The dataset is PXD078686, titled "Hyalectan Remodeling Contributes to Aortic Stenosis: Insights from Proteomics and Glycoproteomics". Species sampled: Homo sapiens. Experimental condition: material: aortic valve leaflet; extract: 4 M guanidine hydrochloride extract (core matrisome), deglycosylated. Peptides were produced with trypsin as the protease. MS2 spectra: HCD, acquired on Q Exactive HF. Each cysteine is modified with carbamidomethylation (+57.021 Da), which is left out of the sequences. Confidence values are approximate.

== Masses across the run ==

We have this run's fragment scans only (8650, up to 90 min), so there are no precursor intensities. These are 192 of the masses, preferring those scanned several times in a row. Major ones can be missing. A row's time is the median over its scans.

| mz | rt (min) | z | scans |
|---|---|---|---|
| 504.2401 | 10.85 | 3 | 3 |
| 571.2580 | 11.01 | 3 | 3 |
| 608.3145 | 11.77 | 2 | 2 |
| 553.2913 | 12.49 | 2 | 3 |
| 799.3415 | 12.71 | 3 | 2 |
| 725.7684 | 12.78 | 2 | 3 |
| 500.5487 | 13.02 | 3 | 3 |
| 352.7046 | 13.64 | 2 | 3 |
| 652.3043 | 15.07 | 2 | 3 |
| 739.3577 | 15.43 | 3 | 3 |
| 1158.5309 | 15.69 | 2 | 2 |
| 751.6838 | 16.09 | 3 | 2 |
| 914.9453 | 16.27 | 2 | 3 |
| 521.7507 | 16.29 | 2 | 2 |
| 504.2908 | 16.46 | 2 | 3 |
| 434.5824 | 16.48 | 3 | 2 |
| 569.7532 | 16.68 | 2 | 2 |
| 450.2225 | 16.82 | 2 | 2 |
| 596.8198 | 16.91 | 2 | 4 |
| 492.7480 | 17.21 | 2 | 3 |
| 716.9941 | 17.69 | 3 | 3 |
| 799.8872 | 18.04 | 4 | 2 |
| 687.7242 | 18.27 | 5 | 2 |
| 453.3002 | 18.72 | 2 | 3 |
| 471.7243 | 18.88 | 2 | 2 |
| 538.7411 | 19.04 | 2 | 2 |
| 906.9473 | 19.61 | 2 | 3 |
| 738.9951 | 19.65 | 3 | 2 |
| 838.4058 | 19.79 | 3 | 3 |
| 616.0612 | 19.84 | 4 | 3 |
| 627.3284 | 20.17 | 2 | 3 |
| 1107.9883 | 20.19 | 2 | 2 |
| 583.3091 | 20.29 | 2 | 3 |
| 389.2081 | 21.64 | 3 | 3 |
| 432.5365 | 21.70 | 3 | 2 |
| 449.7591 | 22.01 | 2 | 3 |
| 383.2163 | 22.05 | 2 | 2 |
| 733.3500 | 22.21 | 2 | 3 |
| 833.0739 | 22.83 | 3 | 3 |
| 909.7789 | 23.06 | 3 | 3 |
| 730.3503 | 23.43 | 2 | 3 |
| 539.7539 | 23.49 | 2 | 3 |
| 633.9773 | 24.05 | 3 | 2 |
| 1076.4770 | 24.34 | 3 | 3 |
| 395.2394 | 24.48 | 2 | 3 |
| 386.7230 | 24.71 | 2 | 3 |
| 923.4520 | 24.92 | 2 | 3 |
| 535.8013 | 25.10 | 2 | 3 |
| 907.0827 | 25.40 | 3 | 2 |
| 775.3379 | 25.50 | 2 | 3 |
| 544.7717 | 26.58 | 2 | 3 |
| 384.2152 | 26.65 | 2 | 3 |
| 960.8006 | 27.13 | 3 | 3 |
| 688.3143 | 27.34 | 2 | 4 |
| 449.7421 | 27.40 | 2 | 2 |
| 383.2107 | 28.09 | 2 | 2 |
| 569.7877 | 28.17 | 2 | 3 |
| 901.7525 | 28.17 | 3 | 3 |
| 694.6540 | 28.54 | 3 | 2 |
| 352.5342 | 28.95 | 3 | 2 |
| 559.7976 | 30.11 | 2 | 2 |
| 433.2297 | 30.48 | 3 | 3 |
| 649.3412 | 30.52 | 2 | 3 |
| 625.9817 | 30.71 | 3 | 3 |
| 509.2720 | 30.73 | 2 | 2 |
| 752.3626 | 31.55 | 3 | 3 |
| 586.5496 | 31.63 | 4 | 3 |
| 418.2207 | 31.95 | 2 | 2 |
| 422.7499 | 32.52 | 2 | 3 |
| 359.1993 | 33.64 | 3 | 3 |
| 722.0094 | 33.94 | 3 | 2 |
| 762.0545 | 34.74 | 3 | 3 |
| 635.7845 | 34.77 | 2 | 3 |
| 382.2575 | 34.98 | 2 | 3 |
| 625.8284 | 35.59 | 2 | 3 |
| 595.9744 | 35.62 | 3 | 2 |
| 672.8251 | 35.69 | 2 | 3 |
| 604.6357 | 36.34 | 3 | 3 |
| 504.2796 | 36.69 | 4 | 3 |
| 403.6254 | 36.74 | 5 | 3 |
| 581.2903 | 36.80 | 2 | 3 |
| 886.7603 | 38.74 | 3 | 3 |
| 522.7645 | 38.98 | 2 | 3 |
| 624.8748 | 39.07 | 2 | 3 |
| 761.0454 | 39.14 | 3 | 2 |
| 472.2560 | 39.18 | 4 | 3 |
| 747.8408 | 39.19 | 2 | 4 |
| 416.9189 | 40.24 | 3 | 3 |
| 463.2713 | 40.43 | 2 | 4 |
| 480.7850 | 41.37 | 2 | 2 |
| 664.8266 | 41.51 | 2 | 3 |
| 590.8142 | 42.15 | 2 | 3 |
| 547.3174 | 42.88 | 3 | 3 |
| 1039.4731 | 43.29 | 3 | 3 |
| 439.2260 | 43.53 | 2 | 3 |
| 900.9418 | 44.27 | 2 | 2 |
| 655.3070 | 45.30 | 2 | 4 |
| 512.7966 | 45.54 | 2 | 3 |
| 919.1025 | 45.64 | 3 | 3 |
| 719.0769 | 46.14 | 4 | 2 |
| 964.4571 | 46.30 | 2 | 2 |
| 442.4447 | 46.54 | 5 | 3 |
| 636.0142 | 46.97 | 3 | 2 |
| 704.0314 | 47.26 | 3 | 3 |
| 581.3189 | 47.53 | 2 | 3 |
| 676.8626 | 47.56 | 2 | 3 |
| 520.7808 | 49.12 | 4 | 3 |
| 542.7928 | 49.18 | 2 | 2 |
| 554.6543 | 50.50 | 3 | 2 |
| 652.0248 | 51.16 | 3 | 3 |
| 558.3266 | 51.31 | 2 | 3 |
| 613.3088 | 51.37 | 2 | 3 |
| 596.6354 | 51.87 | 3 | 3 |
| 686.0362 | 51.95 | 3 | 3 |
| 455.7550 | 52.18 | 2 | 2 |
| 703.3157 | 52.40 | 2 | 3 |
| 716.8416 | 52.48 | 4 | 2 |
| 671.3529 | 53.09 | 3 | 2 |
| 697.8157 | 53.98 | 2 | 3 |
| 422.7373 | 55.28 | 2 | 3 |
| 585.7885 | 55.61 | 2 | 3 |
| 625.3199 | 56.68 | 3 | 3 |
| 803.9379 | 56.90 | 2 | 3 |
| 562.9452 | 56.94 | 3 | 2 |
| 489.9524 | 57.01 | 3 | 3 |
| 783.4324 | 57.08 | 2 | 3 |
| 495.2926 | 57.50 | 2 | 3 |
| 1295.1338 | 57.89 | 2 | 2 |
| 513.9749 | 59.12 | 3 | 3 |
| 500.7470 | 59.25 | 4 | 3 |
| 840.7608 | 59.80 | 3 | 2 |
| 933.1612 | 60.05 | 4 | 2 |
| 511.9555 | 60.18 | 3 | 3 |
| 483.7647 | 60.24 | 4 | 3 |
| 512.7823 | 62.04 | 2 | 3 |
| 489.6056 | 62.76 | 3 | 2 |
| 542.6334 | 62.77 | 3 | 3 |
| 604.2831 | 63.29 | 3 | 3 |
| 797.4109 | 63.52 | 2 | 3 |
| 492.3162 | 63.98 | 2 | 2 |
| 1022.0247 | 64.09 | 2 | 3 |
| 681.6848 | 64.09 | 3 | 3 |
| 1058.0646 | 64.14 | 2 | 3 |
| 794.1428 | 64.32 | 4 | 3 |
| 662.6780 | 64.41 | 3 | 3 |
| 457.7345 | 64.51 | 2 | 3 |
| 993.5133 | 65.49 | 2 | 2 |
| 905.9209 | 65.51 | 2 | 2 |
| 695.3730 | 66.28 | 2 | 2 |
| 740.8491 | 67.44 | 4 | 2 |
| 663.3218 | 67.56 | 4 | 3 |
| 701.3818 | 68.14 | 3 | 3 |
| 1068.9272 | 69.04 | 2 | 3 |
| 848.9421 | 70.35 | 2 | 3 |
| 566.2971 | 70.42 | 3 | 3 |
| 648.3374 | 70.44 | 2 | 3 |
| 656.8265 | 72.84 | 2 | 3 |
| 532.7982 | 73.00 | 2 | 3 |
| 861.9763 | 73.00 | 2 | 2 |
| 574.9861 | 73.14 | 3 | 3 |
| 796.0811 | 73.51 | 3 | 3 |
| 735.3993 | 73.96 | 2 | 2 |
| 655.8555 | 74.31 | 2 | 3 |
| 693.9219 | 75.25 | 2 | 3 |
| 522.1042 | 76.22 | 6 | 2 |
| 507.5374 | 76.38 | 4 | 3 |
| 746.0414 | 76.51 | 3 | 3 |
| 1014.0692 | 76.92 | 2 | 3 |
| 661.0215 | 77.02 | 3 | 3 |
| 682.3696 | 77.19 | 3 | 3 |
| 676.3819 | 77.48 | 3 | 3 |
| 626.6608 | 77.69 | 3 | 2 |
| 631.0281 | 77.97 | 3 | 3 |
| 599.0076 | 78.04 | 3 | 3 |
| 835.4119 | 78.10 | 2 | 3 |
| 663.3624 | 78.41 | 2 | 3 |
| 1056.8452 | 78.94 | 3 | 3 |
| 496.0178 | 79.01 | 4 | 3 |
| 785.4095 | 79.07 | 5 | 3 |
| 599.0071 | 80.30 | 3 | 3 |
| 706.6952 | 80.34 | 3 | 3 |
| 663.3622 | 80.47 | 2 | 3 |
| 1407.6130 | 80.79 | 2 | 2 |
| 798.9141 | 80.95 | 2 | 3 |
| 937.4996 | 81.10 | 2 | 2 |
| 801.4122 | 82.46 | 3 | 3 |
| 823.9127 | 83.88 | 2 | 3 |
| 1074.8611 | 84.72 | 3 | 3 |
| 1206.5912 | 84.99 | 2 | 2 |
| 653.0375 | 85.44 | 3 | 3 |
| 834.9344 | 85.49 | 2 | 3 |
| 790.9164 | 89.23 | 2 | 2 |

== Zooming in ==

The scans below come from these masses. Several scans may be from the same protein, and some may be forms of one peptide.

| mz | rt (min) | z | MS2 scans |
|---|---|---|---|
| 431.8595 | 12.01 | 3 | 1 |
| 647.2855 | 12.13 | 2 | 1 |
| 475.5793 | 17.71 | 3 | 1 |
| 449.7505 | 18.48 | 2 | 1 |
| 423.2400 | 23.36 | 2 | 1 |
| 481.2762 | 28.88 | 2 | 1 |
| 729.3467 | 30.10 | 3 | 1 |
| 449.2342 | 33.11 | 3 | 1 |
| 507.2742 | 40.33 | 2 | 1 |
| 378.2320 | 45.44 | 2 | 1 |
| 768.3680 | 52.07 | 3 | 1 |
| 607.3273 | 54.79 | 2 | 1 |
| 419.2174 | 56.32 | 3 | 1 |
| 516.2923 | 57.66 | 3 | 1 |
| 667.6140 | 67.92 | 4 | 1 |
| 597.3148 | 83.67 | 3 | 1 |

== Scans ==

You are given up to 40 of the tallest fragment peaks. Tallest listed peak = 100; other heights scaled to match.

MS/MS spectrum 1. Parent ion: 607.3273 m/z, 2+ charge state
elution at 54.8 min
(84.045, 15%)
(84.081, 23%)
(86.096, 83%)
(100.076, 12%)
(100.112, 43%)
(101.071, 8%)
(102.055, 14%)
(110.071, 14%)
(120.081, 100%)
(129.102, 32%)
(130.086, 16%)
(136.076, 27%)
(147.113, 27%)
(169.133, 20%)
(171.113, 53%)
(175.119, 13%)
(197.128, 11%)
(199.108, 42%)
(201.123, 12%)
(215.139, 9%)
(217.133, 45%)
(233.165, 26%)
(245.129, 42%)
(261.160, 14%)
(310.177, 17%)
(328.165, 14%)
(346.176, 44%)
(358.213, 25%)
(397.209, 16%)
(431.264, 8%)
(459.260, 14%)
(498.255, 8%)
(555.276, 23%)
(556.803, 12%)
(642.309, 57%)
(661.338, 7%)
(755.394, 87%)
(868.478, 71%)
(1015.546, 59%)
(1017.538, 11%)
Candidate sequences:
#1 TPFLLSGTSYK: very high
Annotated peaks:
m/z 84.081: immonium K-NH3
m/z 86.096: immonium L/I
m/z 120.081: immonium F
m/z 129.102: y(1)-H2O
m/z 130.086: y(1)-NH3
m/z 136.076: immonium Y
m/z 147.113: y(1)
m/z 171.113: a(2)
m/z 199.108: b(2)
m/z 201.123: internal LS
m/z 217.133: internal PF-CO
m/z 233.165: internal FL-CO
m/z 245.129: internal PF
m/z 261.160: internal FL
m/z 310.177: y(2)
m/z 328.165: b(3)-H2O
m/z 346.176: b(3)
m/z 358.213: internal PFL
m/z 397.209: y(3)
m/z 431.264: a(4)
m/z 459.260: b(4)
m/z 498.255: y(4)
m/z 555.276: y(5)
m/z 556.803: y(10)^2
m/z 642.309: y(6)
m/z 755.394: y(7)
m/z 868.478: y(8)
m/z 1015.546: y(9)

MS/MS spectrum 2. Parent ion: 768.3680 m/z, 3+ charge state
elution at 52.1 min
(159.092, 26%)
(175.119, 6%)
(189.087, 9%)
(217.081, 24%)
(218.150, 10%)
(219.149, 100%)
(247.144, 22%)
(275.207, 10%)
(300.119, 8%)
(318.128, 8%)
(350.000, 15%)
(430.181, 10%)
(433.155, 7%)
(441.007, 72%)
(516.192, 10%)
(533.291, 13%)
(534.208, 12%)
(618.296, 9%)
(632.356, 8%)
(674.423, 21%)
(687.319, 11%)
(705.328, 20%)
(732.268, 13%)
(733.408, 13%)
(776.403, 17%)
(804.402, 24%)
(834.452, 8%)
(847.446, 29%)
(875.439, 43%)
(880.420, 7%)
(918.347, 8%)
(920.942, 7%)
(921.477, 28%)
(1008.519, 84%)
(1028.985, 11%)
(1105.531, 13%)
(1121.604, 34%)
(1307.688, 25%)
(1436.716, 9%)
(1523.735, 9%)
Candidate sequences:
#1 FVSETDTSEWISSTTVEEKK: very high
Annotated peaks:
m/z 159.092: immonium W
m/z 189.087: internal TS
m/z 217.081: internal SE
m/z 219.149: a(2)
m/z 247.144: b(2)
m/z 275.207: y(2)
m/z 300.119: internal SET-H2O
m/z 318.128: internal SET
m/z 433.155: internal SETD
m/z 533.291: y(4)
m/z 632.356: y(5)
m/z 733.408: y(6)
m/z 804.402: y(14)-NH3^2
m/z 834.452: y(7)
m/z 920.942: y(16)^2
m/z 921.477: y(8)
m/z 1008.519: y(9)
m/z 1028.985: y(18)^2
m/z 1121.604: y(10)
m/z 1307.688: y(11)
m/z 1436.716: y(12)
m/z 1523.735: y(13)

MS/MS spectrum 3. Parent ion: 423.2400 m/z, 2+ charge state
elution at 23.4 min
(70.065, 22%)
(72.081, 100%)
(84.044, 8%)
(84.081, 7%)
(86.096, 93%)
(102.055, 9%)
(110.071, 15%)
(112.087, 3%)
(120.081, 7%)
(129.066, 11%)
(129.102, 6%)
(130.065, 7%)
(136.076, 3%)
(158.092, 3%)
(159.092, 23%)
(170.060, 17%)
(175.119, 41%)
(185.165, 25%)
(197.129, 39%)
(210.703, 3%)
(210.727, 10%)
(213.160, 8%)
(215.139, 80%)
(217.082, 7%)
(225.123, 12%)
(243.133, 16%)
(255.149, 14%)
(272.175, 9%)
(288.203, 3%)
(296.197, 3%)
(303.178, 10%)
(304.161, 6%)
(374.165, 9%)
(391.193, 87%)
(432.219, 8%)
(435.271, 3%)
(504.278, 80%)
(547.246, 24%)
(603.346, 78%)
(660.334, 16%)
Candidate sequences:
#1 EIVISER: very high
Annotated peaks:
m/z 72.081: immonium V
m/z 84.044: immonium E-H2O
m/z 86.096: immonium L/I
m/z 102.055: a(1)
m/z 112.087: immonium R-NH3
m/z 158.092: y(1)-NH3
m/z 175.119: y(1)
m/z 185.165: internal IV-CO
m/z 213.160: internal IV
m/z 215.139: a(2)
m/z 217.082: internal SE
m/z 225.123: b(2)-H2O
m/z 243.133: b(2)
m/z 304.161: y(2)
m/z 374.165: y(3)-NH3
m/z 391.193: y(3)
m/z 504.278: y(4)
m/z 603.346: y(5)

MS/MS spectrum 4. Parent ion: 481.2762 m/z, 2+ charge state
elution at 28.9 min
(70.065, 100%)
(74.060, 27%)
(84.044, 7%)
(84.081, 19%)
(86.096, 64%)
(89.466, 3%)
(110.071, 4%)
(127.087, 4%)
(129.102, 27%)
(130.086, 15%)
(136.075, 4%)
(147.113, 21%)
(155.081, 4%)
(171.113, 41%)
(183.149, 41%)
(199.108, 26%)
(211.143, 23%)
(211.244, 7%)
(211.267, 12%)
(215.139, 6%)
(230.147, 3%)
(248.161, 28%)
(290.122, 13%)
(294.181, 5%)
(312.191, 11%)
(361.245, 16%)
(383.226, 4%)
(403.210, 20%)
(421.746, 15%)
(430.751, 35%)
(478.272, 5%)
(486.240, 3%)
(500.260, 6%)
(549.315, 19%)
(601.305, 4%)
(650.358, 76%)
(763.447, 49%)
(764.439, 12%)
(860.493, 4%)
Candidate sequences:
#1 LPMASTITK: high
Annotated peaks:
m/z 70.065: immonium P
m/z 74.060: immonium T
m/z 84.081: immonium K-NH3
m/z 86.096: immonium L/I
m/z 129.102: y(1)-H2O
m/z 130.086: y(1)-NH3
m/z 147.113: y(1)
m/z 183.149: a(2)
m/z 211.143: b(2)
m/z 215.139: internal TI
m/z 230.147: y(2)-H2O
m/z 248.161: y(2)
m/z 361.245: y(3)
m/z 500.260: b(5)
m/z 549.315: y(5)
m/z 601.305: b(6)

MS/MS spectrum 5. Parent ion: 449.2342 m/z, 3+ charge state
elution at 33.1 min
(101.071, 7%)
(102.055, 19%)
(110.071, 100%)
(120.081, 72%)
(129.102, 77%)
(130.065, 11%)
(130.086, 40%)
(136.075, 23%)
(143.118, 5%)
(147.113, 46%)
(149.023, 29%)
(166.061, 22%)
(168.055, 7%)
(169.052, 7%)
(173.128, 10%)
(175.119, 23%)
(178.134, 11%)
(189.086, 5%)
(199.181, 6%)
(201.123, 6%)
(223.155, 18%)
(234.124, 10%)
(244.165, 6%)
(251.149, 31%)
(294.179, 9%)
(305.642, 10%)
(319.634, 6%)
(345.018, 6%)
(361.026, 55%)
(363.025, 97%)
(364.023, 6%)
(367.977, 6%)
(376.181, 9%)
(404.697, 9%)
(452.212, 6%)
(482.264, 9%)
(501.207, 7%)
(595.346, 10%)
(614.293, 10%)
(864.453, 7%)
Candidate sequences:
#1 LHSEFHLSTFK: very high
Annotated peaks:
m/z 102.055: immonium E
m/z 110.071: immonium H
m/z 120.081: immonium F
m/z 129.102: y(1)-H2O
m/z 130.086: y(1)-NH3
m/z 147.113: y(1)
m/z 173.128: internal LS-CO
m/z 189.086: internal ST
m/z 201.123: internal LS
m/z 223.155: a(2)
m/z 251.149: b(2)
m/z 294.179: y(2)
m/z 376.181: b(6)^2
m/z 482.264: y(4)
m/z 501.207: internal HSEF
m/z 595.346: y(5)
m/z 614.293: b(5)
m/z 864.453: b(7)

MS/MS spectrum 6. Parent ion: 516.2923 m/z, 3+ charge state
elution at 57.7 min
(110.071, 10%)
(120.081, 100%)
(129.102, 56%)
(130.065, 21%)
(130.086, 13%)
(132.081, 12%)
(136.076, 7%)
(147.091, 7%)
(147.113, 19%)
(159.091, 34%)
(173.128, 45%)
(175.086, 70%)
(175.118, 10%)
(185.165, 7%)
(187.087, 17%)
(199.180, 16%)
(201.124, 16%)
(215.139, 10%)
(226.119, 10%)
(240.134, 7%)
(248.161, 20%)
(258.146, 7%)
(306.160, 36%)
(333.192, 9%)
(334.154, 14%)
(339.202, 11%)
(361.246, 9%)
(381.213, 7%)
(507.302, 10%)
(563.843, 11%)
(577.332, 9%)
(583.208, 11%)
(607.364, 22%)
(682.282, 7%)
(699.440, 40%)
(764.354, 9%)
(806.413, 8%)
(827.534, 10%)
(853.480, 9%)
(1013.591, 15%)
Candidate sequences:
#1 FWSLGEKPQILTK: very high
Annotated peaks:
m/z 120.081: immonium F
m/z 129.102: y(1)-H2O
m/z 130.086: y(1)-NH3
m/z 147.113: y(1)
m/z 159.091: immonium W
m/z 173.128: internal SL-CO
m/z 201.124: internal SL
m/z 215.139: internal LT
m/z 226.119: internal PQ
m/z 240.134: internal EK-H2O
m/z 248.161: y(2)
m/z 258.146: internal EK
m/z 306.160: a(2)
m/z 334.154: b(2)
m/z 339.202: internal PQI
m/z 361.246: y(3)
m/z 507.302: y(9)^2
m/z 563.843: y(10)^2
m/z 607.364: y(11)^2
m/z 699.440: y(6)
m/z 827.534: y(7)
m/z 1013.591: y(9)

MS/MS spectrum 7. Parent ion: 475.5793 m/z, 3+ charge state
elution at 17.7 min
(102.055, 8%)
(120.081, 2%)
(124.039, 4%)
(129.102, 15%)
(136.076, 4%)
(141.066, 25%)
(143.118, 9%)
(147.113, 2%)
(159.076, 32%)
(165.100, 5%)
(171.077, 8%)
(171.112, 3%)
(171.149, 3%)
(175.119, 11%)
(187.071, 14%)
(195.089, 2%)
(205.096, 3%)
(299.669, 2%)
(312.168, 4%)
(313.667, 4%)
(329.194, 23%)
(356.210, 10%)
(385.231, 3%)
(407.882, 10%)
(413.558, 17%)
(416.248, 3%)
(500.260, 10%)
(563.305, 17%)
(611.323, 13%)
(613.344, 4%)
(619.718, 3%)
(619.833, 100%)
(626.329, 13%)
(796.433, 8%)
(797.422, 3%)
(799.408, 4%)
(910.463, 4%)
Candidate sequences: no peptide assigned

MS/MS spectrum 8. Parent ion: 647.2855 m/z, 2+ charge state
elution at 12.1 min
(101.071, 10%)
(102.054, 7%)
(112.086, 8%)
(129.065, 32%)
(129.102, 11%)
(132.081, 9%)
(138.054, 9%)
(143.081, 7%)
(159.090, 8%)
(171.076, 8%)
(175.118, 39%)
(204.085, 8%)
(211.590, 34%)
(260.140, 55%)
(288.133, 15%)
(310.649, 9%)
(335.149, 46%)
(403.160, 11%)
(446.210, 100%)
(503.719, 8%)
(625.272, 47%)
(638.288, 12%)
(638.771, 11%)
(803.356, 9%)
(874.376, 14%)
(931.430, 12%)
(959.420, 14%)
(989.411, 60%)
Candidate sequences:
#1 TWDAAERECR: high
Annotated peaks:
m/z 102.054: immonium E
m/z 112.086: immonium R-NH3
m/z 143.081: internal AA
m/z 159.090: immonium W
m/z 175.118: y(1)
m/z 260.140: a(2)
m/z 288.133: b(2)
m/z 335.149: y(2)
m/z 403.160: b(3)
m/z 446.210: y(7)^2
m/z 503.719: y(8)^2
m/z 638.771: precursor-NH3^2
m/z 874.376: y(7)-NH3
m/z 931.430: a(8)
m/z 959.420: b(8)
m/z 989.411: y(8)-NH3

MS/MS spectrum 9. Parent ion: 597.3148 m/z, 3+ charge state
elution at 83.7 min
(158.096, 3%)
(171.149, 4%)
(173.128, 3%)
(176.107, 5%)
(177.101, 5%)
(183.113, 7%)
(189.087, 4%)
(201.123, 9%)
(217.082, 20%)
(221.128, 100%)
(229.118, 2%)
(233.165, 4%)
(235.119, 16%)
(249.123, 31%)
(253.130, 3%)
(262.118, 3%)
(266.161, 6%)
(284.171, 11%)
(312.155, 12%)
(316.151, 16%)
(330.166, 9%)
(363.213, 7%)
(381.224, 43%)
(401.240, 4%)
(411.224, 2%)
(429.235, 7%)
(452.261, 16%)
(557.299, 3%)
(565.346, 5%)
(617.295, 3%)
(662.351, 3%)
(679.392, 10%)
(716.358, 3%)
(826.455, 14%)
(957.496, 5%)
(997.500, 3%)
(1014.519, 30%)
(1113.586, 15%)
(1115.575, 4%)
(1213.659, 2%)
Candidate sequences:
#1 TFLSEVVGMFNIAPHK: very high
Annotated peaks:
m/z 173.128: internal LS-CO
m/z 183.113: internal LS-H2O
m/z 189.087: internal SE-CO
m/z 201.123: internal LS
m/z 217.082: internal SE
m/z 221.128: a(2)
m/z 229.118: internal EV
m/z 235.119: internal PH
m/z 249.123: b(2)
m/z 262.118: internal FN
m/z 266.161: y(2)-H2O
m/z 284.171: y(2)
m/z 312.155: internal LSE-H2O
m/z 316.151: internal SEV
m/z 330.166: internal LSE
m/z 363.213: y(3)-H2O
m/z 381.224: y(3)
m/z 429.235: internal LSEV
m/z 452.261: y(4)
m/z 557.299: y(10)^2
m/z 565.346: y(5)
m/z 679.392: y(6)
m/z 826.455: y(7)
m/z 957.496: y(8)
m/z 997.500: y(9)-NH3
m/z 1014.519: y(9)
m/z 1113.586: y(10)

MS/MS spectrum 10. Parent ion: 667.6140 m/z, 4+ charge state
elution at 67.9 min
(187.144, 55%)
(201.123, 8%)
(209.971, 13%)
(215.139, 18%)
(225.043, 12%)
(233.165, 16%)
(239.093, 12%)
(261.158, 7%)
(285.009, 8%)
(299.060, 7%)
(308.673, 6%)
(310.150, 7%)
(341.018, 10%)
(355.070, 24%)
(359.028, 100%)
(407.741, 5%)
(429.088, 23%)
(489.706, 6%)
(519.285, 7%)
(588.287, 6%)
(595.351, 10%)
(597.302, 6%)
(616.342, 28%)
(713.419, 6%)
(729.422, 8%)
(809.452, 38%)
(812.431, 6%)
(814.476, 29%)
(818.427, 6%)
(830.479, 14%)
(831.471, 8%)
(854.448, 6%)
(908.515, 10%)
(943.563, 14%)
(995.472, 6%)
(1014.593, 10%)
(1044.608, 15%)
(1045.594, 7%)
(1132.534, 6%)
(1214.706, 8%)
Candidate sequences:
#1 TLLAEHHITNLGWHTLTLPSSGLR: high
Annotated peaks:
m/z 187.144: a(2)
m/z 215.139: b(2)
m/z 308.673: y(6)^2
m/z 519.285: y(5)
m/z 616.342: y(6)
m/z 729.422: y(7)
m/z 812.431: b(14)^2
m/z 818.427: y(22)^3
m/z 830.479: y(8)
m/z 854.448: b(15)-NH3^2
m/z 943.563: y(9)
m/z 1044.608: y(10)

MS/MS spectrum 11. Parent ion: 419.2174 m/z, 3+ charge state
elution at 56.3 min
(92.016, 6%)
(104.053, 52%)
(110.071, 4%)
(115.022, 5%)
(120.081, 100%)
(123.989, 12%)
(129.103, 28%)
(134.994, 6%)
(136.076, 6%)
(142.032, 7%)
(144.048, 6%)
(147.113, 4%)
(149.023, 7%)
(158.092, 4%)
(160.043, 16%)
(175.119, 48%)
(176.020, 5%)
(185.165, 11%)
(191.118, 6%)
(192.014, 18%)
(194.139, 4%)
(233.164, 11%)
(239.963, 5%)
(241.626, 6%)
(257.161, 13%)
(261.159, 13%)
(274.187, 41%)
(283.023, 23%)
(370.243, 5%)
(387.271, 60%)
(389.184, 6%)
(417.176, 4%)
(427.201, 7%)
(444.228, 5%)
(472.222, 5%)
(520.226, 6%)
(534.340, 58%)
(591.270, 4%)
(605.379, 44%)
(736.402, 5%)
Candidate sequences:
#1 MKEMMAFLVR: very high
Annotated peaks:
m/z 104.053: immonium M
m/z 120.081: immonium F
m/z 158.092: y(1)-NH3
m/z 175.119: y(1)
m/z 194.139: y(3)^2
m/z 233.164: internal FL-CO
m/z 257.161: y(2)-NH3
m/z 261.159: internal FL
m/z 274.187: y(2)
m/z 370.243: y(3)-NH3
m/z 387.271: y(3)
m/z 389.184: b(3)
m/z 520.226: b(4)
m/z 534.340: y(4)
m/z 605.379: y(5)

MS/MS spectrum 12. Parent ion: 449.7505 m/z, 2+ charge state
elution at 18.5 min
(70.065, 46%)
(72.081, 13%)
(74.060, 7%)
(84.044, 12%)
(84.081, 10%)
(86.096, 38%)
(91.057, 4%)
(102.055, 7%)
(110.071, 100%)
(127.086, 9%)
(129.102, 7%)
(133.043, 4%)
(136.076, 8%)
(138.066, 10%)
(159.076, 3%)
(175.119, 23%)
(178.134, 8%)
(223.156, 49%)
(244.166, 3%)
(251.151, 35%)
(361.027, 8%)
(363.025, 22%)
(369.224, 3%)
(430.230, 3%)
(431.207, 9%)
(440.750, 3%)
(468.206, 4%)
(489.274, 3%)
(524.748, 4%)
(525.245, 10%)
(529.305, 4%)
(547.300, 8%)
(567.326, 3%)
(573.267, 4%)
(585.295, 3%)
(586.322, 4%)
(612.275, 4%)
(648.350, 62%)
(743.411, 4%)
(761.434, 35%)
Candidate sequences:
#1 HLTVCIR: very high
Annotated peaks:
m/z 72.081: immonium V
m/z 74.060: immonium T
m/z 86.096: immonium L/I
m/z 110.071: immonium H
m/z 133.043: immonium C(cam)
m/z 175.119: y(1)
m/z 223.156: a(2)
m/z 251.151: b(2)
m/z 431.207: y(3)-NH3
m/z 547.300: y(4)
m/z 648.350: y(5)
m/z 761.434: y(6)

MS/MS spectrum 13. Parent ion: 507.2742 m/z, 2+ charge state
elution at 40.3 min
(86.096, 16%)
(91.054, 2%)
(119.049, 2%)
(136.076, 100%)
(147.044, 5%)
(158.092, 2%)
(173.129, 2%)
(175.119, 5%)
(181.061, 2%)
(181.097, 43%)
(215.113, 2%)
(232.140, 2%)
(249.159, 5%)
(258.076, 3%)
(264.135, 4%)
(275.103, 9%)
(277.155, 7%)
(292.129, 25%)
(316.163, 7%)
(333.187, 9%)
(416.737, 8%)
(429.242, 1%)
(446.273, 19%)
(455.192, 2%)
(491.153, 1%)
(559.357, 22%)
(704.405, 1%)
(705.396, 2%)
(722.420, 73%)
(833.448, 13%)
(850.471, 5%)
Candidate sequences:
#1 YQYLLTGR: very high
Annotated peaks:
m/z 86.096: immonium L/I
m/z 136.076: immonium Y
m/z 158.092: y(1)-NH3
m/z 175.119: y(1)
m/z 215.113: y(2)-NH3
m/z 232.140: y(2)
m/z 249.159: internal YL-CO
m/z 264.135: a(2)
m/z 275.103: b(2)-NH3
m/z 277.155: internal YL
m/z 292.129: b(2)
m/z 316.163: y(3)-NH3
m/z 333.187: y(3)
m/z 416.737: y(7)-H2O^2
m/z 429.242: y(4)-NH3
m/z 446.273: y(4)
m/z 455.192: b(3)
m/z 559.357: y(5)
m/z 704.405: y(6)-H2O
m/z 705.396: y(6)-NH3
m/z 722.420: y(6)
m/z 833.448: y(7)-NH3
m/z 850.471: y(7)

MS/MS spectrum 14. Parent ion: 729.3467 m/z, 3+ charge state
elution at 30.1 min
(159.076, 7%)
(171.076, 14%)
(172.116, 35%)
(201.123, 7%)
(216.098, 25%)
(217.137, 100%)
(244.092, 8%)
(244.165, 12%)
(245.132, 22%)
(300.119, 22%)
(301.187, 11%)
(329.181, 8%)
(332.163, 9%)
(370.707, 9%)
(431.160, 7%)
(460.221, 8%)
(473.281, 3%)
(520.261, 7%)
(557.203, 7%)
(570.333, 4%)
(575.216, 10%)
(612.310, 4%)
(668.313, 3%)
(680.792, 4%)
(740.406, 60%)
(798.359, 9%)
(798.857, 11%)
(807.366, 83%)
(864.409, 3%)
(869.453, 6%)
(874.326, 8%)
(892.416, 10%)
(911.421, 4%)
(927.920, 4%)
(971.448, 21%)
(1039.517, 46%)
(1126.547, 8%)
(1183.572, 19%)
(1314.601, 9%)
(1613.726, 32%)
Candidate sequences:
#1 MISAGLP[Oxidation]GEMGSP[Oxidation]GEP[Oxidation]GPP[Oxidation]GRK: moderate
Annotated peaks:
m/z 159.076: internal SA
m/z 171.076: internal P[Oxidation]G
m/z 201.123: internal IS
m/z 216.098: internal SAG
m/z 217.137: a(2)
m/z 245.132: b(2)
m/z 300.119: internal P[Oxidation]GE
m/z 329.181: internal ISAG
m/z 332.163: b(3)
m/z 370.707: y(7)^2
m/z 431.160: internal P[Oxidation]GEM
m/z 460.221: b(5)
m/z 473.281: y(4)
m/z 520.261: y(10)^2
m/z 570.333: y(5)
m/z 575.216: internal P[Oxidation]GEMGS
m/z 740.406: y(7)
m/z 798.359: y(16)-H2O^2
m/z 798.857: y(16)-NH3^2
m/z 807.366: y(16)^2
m/z 869.453: y(8)
m/z 892.416: y(18)^2
m/z 927.920: y(19)^2
m/z 971.448: y(20)^2
m/z 1039.517: y(10)
m/z 1126.547: y(11)
m/z 1183.572: y(12)
m/z 1314.601: y(13)
m/z 1613.726: y(16)

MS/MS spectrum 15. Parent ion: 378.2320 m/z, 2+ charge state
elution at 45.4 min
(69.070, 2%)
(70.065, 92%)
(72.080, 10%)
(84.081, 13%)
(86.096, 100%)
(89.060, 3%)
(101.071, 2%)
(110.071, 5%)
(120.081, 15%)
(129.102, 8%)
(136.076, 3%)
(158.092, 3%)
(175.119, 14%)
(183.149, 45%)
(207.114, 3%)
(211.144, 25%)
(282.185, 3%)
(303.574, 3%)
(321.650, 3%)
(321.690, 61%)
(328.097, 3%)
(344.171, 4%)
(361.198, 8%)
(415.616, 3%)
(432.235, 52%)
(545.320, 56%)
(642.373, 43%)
Candidate sequences:
#1 IPKAGNR: moderate
Annotated peaks:
m/z 70.065: immonium P
m/z 84.081: immonium K-NH3
m/z 86.096: immonium L/I
m/z 158.092: y(1)-NH3
m/z 175.119: y(1)
m/z 183.149: a(2)
m/z 211.144: b(2)
m/z 321.690: y(6)^2
m/z 545.320: y(5)
m/z 642.373: y(6)

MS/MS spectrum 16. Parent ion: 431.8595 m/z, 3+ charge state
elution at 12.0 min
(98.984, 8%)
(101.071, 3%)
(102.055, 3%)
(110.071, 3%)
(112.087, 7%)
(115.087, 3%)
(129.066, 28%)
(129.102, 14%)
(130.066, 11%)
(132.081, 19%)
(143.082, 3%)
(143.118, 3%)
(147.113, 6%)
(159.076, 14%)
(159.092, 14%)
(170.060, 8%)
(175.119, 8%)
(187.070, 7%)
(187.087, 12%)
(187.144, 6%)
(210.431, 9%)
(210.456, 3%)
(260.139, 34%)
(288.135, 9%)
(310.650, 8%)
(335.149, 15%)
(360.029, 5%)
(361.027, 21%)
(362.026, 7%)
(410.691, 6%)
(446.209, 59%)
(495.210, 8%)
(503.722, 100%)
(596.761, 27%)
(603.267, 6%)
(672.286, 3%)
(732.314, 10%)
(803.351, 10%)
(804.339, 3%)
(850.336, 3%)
Same neutral mass as scan 8, at another charge and at about the same time. Recurring here: scan 8's b(2), y(1), y(2), y(7)^2 and y(8)^2.
Candidate sequences:
#1 TWDAAERECR: very high
Annotated peaks:
m/z 102.055: immonium E
m/z 112.087: immonium R-NH3
m/z 115.087: internal AA-CO
m/z 143.082: internal AA
m/z 159.076: internal DA-CO
m/z 159.092: immonium W
m/z 175.119: y(1)
m/z 187.070: internal DA
m/z 260.139: a(2)
m/z 288.135: b(2)
m/z 310.650: y(4)^2
m/z 335.149: y(2)
m/z 410.691: y(6)^2
m/z 446.209: y(7)^2
m/z 495.210: y(8)-NH3^2
m/z 503.722: y(8)^2
m/z 596.761: y(9)^2
m/z 603.267: y(4)-NH3
m/z 732.314: y(5)-NH3
m/z 803.351: y(6)-NH3

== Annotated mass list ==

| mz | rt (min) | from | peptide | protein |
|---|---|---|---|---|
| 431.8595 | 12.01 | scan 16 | TWDAAERECR | VCAN |
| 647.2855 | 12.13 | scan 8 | TWDAAERECR | VCAN |
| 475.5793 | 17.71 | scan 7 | unassigned | - |
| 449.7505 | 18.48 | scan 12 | HLTVCIR | METRNL |
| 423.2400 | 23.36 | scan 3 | EIVISER | VCAN |
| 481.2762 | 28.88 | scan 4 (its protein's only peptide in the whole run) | LPMASTITK | IQCG (rests on one peptide) |
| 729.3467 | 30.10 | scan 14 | MISAGLP[Oxidation]GEMGSP[Oxidation]GEP[Oxidation]GPP[Oxidation]GRK (uncertain) | COL6A6, if the peptide is right |
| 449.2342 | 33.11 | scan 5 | LHSEFHLSTFK | COL6A6 |
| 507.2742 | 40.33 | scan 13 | YQYLLTGR | TIMP3 |
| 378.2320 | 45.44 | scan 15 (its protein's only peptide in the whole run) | IPKAGNR (uncertain) | NEPRO, if the peptide is right (rests on one peptide) |
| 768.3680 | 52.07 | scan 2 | FVSETDTSEWISSTTVEEKK | VCAN |
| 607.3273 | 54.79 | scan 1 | TPFLLSGTSYK | HADHB |
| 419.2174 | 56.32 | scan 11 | MKEMMAFLVR | COL6A6 |
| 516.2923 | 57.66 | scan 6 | FWSLGEKPQILTK | MXRA5 |
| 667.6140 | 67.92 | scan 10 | TLLAEHHITNLGWHTLTLPSSGLR | INHBE |
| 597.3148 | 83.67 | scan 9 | TFLSEVVGMFNIAPHK | COL6A6 |

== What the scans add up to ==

- Scans 2, 3, 8 and 16: 3 peptides of Versican core protein (VCAN, P13611). These scans cover residues 1705-1724, 1905-1911 and 3189-3198 of its 3396 residues.
- Scans 5, 9 and 11: 3 peptides of Collagen alpha-6(VI) chain (COL6A6, A6NMZ7). These scans cover residues 75-85, 457-472 and 1776-1785 of its 2263 residues. Scan 14 may belong here too.